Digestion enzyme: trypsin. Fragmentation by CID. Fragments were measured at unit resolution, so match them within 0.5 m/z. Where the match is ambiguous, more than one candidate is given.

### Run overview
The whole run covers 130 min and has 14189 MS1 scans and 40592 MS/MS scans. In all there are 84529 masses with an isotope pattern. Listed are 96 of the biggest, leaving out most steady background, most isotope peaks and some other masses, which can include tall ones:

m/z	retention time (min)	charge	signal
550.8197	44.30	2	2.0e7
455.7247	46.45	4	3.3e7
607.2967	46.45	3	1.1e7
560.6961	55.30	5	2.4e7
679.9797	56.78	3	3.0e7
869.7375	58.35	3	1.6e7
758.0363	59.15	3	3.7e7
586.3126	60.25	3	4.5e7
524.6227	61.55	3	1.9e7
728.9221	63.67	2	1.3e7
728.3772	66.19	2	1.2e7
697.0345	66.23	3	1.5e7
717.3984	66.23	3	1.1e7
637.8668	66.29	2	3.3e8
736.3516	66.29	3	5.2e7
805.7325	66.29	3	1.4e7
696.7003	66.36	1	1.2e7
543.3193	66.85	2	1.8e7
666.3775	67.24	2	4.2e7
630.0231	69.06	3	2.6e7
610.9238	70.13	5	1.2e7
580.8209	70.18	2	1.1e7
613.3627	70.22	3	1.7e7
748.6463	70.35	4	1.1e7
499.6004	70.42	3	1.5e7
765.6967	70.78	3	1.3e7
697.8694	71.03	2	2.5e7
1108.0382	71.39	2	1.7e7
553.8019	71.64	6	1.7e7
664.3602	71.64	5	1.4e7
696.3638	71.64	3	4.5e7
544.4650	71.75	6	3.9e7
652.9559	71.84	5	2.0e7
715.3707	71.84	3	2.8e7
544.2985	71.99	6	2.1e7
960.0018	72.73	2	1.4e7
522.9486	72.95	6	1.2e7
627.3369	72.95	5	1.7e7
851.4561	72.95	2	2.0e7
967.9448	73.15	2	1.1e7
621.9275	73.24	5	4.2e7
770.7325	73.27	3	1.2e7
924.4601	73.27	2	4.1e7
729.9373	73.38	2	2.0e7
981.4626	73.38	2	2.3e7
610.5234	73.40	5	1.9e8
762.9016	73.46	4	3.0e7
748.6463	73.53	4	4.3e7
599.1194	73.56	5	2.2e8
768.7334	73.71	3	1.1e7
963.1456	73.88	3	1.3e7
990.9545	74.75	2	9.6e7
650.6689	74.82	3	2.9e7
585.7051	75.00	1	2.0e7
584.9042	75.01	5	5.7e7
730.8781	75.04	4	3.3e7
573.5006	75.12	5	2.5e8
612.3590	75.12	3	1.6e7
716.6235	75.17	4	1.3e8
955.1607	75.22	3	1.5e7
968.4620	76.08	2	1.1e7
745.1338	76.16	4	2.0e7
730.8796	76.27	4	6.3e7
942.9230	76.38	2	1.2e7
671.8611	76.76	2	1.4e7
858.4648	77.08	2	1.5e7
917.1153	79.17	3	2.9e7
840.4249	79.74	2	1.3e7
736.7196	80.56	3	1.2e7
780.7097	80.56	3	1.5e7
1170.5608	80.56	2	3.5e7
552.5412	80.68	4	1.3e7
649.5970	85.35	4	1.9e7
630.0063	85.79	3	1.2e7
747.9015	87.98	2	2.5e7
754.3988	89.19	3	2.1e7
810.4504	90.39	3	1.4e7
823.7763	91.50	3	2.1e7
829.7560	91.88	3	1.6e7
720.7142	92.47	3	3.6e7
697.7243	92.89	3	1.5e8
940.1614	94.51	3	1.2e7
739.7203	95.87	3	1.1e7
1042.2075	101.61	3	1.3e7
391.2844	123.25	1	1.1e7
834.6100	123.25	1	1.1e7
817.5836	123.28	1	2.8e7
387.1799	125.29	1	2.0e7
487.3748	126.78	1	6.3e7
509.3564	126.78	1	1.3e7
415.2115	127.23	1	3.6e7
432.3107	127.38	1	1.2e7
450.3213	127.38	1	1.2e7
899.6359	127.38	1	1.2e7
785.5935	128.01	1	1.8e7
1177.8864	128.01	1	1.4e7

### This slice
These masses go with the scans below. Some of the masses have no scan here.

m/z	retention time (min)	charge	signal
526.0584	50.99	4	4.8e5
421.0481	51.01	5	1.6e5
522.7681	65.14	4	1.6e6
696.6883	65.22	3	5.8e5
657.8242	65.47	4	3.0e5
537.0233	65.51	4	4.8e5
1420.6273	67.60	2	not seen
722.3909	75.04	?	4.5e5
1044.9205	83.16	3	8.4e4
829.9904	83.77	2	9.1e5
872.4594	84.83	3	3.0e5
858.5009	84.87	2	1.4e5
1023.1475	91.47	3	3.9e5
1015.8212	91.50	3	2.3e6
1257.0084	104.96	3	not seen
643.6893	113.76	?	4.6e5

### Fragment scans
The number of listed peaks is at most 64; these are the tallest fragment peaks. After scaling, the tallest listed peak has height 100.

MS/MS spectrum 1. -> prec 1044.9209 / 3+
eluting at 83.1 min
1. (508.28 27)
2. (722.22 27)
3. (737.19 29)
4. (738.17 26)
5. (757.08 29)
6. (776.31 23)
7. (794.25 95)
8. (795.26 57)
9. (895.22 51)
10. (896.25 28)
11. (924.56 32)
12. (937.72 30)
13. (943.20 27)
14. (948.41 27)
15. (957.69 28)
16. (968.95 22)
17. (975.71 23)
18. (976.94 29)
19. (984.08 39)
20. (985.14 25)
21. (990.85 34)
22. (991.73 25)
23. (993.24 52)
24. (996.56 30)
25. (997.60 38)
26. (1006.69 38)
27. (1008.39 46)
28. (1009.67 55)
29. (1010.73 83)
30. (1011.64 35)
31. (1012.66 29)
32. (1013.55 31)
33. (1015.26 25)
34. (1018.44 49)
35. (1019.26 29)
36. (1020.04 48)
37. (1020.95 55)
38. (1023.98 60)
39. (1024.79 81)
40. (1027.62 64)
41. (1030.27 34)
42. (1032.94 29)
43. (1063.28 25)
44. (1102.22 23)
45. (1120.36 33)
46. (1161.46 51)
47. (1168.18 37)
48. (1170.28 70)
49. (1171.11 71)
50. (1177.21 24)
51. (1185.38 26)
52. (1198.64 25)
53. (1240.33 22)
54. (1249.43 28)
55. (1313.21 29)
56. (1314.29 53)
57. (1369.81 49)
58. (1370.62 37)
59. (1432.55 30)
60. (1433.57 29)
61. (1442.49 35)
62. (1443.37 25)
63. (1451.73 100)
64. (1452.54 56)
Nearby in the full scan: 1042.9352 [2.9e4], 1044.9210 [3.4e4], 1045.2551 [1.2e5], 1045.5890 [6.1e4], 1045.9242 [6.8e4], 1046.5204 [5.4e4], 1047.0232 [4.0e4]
Plausible peptides:
* VYLFLQPK[Carbamidomethyl]GPQALSTPTLLLTGTQLYGR (confidence 20%)
* [Carbamidomethyl]-VYLFLQPKGPQALSTPTLLLTGTQLYGR (confidence 15%)
Annotated peaks for the first candidate: y4 = 508.28, y6 = 737.19, b13++ = 757.08, y7-H2O = 776.31, y7 = 794.25, y7 isotope = 795.26, y8 = 895.22, y8 isotope = 896.25, y26+++ = 957.69, b18++ = 1006.69, y9 = 1008.39, y19++ = 1015.26, b19++ = 1063.28, b21++ = 1170.28, y22++ = 1185.38, b22++ = 1198.64, b23-H2O++ or y23-H2O++ = 1240.33, y23++ or b23++ = 1249.43, b24++ = 1313.21, b25++ = 1369.81, y13 = 1432.55, y13 isotope = 1433.57, b26++ = 1451.73

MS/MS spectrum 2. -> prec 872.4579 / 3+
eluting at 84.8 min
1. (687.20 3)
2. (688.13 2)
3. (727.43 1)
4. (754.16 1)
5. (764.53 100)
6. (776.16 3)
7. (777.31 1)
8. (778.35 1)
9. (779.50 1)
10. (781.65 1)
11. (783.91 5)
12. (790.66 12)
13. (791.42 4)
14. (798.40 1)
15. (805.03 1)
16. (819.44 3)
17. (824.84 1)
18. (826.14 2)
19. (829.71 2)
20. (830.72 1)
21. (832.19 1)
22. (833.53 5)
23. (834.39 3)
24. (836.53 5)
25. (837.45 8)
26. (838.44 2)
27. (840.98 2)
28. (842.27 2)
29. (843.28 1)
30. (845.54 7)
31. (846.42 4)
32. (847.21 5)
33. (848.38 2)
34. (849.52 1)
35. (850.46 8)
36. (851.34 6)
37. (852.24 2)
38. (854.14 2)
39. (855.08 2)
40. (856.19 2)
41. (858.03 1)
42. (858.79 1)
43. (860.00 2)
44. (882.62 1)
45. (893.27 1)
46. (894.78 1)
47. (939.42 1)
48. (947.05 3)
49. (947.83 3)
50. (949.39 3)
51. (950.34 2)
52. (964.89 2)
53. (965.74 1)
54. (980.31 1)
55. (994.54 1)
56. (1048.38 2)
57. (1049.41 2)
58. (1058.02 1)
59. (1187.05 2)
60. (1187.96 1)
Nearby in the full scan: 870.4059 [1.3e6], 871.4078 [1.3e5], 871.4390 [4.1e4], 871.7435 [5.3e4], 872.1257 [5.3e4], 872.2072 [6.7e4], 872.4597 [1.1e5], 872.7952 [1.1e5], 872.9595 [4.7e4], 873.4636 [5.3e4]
Plausible peptides:
* [Carbamidomethyl]-VNSDEVGGEALGRLLVVYPWTQR (confidence 25%)
Annotated peaks: y5 = 687.20, y5 isotope = 688.13, y14++ = 836.53, y6 = 850.46, y7 = 949.39, y7 isotope = 950.34

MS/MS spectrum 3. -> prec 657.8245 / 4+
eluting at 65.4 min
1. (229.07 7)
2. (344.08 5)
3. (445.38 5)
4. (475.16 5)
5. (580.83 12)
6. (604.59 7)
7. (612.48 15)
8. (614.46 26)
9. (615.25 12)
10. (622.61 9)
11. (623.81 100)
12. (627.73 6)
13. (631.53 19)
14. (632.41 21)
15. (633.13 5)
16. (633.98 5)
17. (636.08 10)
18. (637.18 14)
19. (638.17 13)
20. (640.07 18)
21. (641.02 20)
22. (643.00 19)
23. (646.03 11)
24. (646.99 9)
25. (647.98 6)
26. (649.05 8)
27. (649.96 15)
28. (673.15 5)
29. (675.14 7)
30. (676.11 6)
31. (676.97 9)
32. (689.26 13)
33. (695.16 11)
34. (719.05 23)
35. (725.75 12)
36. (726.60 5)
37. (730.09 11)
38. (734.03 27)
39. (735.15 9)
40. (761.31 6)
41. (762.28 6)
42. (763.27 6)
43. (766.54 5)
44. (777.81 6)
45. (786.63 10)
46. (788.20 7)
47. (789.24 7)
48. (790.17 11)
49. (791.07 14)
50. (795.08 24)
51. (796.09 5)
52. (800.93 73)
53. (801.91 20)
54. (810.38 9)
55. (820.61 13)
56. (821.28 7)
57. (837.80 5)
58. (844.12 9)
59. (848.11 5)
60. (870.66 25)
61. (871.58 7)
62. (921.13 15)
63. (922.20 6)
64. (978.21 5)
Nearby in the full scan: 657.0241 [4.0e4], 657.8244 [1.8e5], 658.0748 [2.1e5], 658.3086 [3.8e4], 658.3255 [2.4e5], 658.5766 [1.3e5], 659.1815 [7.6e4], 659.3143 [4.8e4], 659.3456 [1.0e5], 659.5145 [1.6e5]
Plausible peptides:
* VEDMAELTC[Carbamidomethyl]LNEASVLH[Carbamidomethyl]NLKER (confidence 45%)
* VEDMAELTC[Carbamidomethyl]LNEASVLHNLKE[Carbamidomethyl]R (confidence 10%)
* VEDMAELTC[Carbamidomethyl]LNEASVLHNLK[Carbamidomethyl]ER (confidence 10%)
* VEDMAELTC[Carbamidomethyl]LNE[Carbamidomethyl]ASVLHNLKER (confidence 5%)
Annotated peaks for the first candidate: b2 = 229.07, b3 = 344.08, b4 = 475.16, y14+++ = 580.83, y10++ = 612.48, y15+++ = 614.46, b6 = 675.14, y11++ = 676.97, y18+++ = 719.05, y12++ = 734.03, b7 = 788.20, y20+++ = 800.93, y14++ = 870.66, y15++ = 921.13

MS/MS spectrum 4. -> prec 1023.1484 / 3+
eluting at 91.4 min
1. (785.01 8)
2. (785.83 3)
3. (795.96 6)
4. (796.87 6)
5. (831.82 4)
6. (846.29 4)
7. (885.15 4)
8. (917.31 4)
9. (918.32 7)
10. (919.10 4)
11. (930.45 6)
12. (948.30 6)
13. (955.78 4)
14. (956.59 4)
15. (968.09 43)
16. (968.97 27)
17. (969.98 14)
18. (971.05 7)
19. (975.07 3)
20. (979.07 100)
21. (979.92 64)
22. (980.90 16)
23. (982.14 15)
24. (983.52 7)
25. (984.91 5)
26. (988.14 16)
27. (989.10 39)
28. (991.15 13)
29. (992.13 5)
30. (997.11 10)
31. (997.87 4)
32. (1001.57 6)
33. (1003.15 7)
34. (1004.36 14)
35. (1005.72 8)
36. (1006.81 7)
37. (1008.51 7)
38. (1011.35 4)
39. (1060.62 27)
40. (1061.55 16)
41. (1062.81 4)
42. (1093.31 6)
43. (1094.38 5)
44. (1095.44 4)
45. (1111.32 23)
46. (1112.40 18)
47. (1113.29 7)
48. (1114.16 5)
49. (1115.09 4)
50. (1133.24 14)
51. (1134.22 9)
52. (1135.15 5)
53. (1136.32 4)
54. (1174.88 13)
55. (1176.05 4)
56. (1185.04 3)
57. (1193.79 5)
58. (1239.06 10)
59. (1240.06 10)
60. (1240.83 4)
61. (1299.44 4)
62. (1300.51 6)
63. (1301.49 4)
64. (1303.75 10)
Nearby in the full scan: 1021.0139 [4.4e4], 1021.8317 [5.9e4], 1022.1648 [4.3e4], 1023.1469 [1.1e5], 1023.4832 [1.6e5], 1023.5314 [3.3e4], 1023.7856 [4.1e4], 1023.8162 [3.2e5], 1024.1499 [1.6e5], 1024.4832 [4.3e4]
Plausible peptides: no peptide assigned

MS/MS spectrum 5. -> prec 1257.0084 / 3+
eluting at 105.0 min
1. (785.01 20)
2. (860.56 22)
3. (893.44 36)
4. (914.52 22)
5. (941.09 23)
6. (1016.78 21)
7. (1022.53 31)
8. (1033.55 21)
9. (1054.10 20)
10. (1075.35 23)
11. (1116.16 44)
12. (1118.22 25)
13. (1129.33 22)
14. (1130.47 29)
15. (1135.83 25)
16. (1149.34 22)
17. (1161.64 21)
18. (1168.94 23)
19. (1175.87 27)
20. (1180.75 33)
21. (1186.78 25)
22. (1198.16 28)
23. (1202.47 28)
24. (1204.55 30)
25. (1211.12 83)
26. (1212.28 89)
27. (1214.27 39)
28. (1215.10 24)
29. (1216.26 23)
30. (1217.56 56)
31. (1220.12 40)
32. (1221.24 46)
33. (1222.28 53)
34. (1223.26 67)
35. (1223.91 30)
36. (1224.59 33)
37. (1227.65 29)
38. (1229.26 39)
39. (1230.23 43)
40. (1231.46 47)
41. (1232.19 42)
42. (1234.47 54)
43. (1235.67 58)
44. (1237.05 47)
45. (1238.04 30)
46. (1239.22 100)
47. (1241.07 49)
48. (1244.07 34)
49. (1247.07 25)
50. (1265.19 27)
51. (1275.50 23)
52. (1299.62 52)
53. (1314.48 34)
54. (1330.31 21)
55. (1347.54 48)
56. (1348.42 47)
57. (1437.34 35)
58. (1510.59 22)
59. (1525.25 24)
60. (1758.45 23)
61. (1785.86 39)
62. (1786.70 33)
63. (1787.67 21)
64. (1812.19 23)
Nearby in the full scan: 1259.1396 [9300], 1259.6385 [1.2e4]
Plausible peptides:
* [Carbamidomethyl]-ASHIQLDSLPEVPLLVDVPC[Carbamidomethyl]LSAQLDDSILNIVK (confidence 35%)
Annotated peaks: y9 = 1016.78, b9 = 1022.53, b22++ = 1221.24, b12 = 1347.54, b12 isotope = 1348.42, y16 = 1785.86, y16 isotope = 1786.70, b33++ or y33-H2O++ = 1812.19

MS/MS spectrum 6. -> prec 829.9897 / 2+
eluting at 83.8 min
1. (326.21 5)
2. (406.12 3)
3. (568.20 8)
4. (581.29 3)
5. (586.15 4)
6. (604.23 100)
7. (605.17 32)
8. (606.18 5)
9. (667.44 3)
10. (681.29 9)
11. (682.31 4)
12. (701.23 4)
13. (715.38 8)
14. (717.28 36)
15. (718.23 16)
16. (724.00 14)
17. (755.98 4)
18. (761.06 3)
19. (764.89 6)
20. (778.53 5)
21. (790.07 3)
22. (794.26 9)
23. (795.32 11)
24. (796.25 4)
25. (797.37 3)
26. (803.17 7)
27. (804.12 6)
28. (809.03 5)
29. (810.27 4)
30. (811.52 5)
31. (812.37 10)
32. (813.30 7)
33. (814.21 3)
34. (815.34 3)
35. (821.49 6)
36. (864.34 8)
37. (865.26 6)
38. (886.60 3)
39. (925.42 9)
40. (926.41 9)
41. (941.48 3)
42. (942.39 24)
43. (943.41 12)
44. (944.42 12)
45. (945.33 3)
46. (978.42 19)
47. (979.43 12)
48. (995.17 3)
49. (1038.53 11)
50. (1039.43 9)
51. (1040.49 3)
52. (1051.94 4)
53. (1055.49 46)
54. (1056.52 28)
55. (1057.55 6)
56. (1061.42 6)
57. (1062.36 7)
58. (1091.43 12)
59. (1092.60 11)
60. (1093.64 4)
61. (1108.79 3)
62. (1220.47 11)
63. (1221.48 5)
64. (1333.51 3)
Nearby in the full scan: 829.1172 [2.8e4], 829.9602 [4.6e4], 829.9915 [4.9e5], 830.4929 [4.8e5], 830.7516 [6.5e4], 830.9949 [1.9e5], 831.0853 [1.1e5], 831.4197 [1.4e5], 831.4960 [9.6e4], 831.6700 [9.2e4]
Plausible peptides:
* LVLLELNFLPTTGTK (confidence 99%)
Annotated peaks: b3 = 326.21, y4 = 406.12, b5 = 568.20, y6-H2O = 586.15, y6 = 604.23, y6 isotope = 605.17, b6 = 681.29, b6 isotope = 682.31, y7 = 717.28, y7 isotope = 718.23, y13++ = 724.00, b7 = 795.32, b7 isotope = 796.25, y8 = 864.34, b8-NH3 = 925.42, b8 = 942.39, b8 isotope = 943.41, y9 = 978.42, y9 isotope = 979.43, b9-NH3 = 1038.53, b9 = 1055.49, b9 isotope = 1056.52, y10 = 1091.43, y11 = 1220.47, y11 isotope = 1221.48, y12 = 1333.51

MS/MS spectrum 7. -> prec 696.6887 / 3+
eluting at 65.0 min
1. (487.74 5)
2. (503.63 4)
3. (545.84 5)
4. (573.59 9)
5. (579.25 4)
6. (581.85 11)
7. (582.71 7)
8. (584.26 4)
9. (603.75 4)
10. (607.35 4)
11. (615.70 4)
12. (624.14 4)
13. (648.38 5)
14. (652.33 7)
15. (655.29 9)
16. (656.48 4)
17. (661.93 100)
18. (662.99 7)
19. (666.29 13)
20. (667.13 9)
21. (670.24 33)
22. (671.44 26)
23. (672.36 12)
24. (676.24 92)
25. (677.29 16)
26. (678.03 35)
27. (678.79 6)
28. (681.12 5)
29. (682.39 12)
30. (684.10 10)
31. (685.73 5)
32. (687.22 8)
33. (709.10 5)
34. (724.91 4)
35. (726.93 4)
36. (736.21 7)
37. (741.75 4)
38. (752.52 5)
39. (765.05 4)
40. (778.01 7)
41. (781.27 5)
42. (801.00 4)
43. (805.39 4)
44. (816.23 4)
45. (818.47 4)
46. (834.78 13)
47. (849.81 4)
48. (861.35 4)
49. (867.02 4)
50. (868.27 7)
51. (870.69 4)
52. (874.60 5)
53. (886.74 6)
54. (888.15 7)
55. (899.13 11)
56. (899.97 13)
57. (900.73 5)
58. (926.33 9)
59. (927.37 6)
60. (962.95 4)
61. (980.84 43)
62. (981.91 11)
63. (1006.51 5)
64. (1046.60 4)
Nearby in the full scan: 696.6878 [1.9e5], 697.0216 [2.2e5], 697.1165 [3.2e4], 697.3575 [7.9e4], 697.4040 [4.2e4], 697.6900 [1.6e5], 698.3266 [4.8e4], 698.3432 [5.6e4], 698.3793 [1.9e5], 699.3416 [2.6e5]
Plausible peptides:
* KYEGGRELNDFISYLQR (confidence 90%)
Annotated peaks: y4 = 579.25, b10++ = 581.85, b11++ = 655.29, y5 = 666.29, y14++ = 834.78, y15++ = 899.13, y7 = 926.33, y7 isotope = 927.37, y16++ = 980.84

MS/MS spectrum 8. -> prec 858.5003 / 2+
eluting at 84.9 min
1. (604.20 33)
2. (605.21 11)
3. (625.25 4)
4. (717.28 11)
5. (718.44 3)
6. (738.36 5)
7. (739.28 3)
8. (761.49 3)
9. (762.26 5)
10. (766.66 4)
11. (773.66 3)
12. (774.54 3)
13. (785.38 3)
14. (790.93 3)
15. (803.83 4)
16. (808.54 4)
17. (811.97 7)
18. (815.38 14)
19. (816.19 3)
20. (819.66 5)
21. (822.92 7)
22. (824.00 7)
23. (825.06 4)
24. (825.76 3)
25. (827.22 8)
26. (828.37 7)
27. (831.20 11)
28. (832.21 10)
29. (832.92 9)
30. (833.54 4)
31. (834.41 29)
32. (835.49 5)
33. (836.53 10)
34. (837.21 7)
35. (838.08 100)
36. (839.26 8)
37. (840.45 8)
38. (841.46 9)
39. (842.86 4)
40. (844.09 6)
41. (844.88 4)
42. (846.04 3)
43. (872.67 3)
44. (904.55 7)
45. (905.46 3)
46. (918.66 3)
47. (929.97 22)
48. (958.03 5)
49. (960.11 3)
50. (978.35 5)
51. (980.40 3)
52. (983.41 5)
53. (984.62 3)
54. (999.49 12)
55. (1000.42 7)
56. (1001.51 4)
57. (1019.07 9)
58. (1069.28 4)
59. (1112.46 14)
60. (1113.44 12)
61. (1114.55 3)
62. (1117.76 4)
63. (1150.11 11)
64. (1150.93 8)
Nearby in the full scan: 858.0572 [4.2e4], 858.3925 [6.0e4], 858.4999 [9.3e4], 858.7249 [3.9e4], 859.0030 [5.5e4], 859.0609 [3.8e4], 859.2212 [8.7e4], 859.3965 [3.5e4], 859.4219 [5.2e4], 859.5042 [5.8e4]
Plausible peptides:
* [Carbamidomethyl]-LVLLELNFLPTTGTK (confidence 40%)
Annotated peaks: y6 = 604.20, y6 isotope = 605.21, b5 = 625.25, y7 = 717.28, y7 isotope = 718.44, b6 = 738.36, b6 isotope = 739.28, b7-H2O = 834.41, y9 = 978.35, b8 = 999.49, b8 isotope = 1000.42, b9 = 1112.46, b9 isotope = 1113.44

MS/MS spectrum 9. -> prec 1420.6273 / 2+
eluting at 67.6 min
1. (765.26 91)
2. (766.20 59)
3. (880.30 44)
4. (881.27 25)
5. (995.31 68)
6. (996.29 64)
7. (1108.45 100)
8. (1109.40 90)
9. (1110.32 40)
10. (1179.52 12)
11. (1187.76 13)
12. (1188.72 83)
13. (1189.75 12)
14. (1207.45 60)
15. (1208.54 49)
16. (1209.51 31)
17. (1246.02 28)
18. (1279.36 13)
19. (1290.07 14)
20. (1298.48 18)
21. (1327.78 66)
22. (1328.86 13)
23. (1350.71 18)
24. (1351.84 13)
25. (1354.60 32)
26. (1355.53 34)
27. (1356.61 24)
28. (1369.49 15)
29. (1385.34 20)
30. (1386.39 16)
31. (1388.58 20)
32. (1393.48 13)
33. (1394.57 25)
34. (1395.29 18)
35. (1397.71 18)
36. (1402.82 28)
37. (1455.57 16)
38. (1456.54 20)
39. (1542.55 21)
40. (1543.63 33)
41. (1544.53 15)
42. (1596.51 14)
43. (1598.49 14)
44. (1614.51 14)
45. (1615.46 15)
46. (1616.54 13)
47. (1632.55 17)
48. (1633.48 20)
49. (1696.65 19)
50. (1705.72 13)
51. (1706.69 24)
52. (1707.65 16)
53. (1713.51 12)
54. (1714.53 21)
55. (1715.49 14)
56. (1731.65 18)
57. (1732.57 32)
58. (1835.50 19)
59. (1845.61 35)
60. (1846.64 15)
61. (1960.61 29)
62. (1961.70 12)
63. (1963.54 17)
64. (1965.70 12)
Plausible peptides:
* SVYDGPEQ[Deamidated]EEYSTFVIDDPQETYK (confidence 70%)
* SVYDGPEQEEYSTFVIDDPQETYK picked at isotope +1 (confidence 10%)
Annotated peaks for the first candidate: y6 = 765.26, y7 = 880.30, y7 isotope = 881.27, y8 = 995.31, y9 = 1108.45, y20-H2O++ = 1179.52, y20++ = 1188.72, y10 = 1207.45, y10 isotope = 1208.54, y21++ = 1246.02, b11 = 1298.48, y22++ = 1327.78, y11 = 1354.60, y11 isotope = 1355.53, b12 = 1385.34, b12 isotope = 1386.39, y12 = 1455.57, y13 = 1542.55, b14 = 1633.48, y14 = 1705.72, b15-H2O = 1714.53, b15-H2O isotope = 1715.49, b15 = 1732.57, b16 = 1845.61, b16 isotope = 1846.64, b17 = 1960.61, b17 isotope = 1961.70

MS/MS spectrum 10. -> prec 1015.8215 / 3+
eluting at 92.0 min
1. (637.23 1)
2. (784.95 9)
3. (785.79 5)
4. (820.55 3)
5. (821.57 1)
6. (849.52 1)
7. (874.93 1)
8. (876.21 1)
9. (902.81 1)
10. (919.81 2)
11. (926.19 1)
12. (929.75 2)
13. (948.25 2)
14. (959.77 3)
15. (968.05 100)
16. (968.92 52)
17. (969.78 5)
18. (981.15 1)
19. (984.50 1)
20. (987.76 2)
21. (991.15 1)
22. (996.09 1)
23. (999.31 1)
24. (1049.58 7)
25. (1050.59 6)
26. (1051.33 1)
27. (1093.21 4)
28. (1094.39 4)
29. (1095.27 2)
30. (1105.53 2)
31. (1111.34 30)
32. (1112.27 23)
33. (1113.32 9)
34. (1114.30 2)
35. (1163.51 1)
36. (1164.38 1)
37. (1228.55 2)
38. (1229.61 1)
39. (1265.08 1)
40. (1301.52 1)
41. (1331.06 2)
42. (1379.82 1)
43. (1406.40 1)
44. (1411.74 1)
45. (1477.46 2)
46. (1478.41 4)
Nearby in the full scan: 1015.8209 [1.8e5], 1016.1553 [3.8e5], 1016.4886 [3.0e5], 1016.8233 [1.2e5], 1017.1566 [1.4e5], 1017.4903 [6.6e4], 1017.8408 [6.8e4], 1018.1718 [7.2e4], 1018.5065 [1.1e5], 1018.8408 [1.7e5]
Plausible peptides:
* SDLFQEDLYPPTAGPDPALTAEEWLGGR (confidence 90%)
Annotated peaks: y15++ = 784.95, y16++ = 820.55, y18++ = 919.81, b8 = 948.25, y19++ = 968.05, y20++ = 1049.58, b9-H2O = 1093.21, b9-NH3 = 1094.39, b9-NH3 isotope = 1095.27, b9 = 1111.34, b9 isotope = 1112.27, y23++ = 1228.55

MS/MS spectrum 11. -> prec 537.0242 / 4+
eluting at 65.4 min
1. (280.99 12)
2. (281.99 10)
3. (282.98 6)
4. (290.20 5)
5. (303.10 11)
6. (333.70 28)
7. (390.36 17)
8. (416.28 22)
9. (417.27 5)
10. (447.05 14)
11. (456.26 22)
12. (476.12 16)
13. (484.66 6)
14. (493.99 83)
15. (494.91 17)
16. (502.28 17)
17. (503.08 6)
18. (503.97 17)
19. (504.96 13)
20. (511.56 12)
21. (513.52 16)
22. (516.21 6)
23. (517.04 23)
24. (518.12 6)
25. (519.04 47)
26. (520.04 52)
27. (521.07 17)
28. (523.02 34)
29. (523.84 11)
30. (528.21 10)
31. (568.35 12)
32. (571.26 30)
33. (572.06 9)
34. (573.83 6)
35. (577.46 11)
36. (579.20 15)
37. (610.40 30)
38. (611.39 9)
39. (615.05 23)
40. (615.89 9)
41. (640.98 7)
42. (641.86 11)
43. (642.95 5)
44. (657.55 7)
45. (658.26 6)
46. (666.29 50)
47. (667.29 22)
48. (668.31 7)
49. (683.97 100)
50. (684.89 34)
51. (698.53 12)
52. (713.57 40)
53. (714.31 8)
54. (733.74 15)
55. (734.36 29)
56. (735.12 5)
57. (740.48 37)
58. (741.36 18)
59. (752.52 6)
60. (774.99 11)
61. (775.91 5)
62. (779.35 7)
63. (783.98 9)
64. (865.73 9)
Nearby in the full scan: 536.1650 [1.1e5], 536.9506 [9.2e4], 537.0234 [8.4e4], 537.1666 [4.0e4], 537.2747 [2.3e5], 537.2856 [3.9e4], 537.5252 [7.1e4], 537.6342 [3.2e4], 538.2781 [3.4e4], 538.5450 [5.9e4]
Plausible peptides:
* [Carbamidomethyl]-KYEGGRELNDFISYLQR (confidence 40%)
* KYEGGRELND[Carbamidomethyl]FISYLQR (confidence 5%)
* KYEGGRE[Carbamidomethyl]LNDFISYLQR (confidence 5%)
* KYE[Carbamidomethyl]GGRELNDFISYLQR (confidence 5%)
Annotated peaks for the first candidate: y4++ = 290.20, y2 = 303.10, y5++ = 333.70, y6++ = 390.36, y3 = 416.28, y3 isotope = 417.27, b12+++ = 493.99, y12+++ = 519.04, b13+++ = 523.02, y4 = 579.20, b10++ = 610.40, y5 = 666.29, y5 isotope = 667.29, b11++ = 683.97, b12++ = 740.48, b13-H2O++ = 774.99, y6 = 779.35, b13++ = 783.98, b14++ = 865.73

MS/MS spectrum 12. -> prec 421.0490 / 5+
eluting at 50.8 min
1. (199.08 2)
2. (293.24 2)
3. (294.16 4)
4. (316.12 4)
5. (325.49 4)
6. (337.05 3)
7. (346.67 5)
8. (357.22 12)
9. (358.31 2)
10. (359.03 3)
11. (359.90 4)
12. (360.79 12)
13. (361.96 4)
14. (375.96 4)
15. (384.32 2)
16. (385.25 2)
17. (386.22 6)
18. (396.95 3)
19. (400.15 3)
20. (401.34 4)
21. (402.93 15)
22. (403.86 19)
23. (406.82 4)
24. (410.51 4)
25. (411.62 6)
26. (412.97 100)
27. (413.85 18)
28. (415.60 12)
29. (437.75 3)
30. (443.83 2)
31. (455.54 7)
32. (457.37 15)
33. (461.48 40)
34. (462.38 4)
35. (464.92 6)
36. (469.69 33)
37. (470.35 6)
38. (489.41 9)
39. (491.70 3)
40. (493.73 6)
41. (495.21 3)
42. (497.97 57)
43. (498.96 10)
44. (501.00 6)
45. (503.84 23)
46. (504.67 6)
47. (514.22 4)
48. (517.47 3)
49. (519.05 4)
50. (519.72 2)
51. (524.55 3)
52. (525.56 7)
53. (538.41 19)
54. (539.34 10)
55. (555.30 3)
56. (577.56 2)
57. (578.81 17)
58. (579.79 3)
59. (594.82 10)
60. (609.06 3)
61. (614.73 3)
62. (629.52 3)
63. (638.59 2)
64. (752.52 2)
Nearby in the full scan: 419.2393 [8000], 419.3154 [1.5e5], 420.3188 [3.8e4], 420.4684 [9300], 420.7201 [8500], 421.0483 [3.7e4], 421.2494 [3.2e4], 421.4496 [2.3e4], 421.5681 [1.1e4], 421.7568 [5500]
Plausible peptides:
* LLSIRHPEELSLLRAPEK (confidence 95%)
Annotated peaks: y6++ = 357.22, b6++ = 360.79, y8++ = 457.37, y12+++ = 461.48, b9++ = 538.41, y10++ = 578.81, b10++ = 594.82

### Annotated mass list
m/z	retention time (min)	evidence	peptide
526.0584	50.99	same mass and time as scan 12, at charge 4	LLSIRHPEELSLLRAPEK
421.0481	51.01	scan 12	LLSIRHPEELSLLRAPEK
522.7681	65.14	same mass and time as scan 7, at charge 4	KYEGGRELNDFISYLQR
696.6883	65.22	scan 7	KYEGGRELNDFISYLQR
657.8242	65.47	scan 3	VEDMAELTC[Carbamidomethyl]LNEASVLH[Carbamidomethyl]NLKER (only a guess)
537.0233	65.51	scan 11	[Carbamidomethyl]-KYEGGRELNDFISYLQR (only a guess)
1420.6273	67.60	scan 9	SVYDGPEQ[Deamidated]EEYSTFVIDDPQETYK (uncertain)
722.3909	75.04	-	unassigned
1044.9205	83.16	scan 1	VYLFLQPK[Carbamidomethyl]GPQALSTPTLLLTGTQLYGR (only a guess)
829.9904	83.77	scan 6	LVLLELNFLPTTGTK
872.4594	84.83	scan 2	[Carbamidomethyl]-VNSDEVGGEALGRLLVVYPWTQR (only a guess)
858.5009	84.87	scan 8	[Carbamidomethyl]-LVLLELNFLPTTGTK (only a guess)
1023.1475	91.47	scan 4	unassigned
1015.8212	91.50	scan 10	SDLFQEDLYPPTAGPDPALTAEEWLGGR
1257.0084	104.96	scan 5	[Carbamidomethyl]-ASHIQLDSLPEVPLLVDVPC[Carbamidomethyl]LSAQLDDSILNIVK (only a guess)
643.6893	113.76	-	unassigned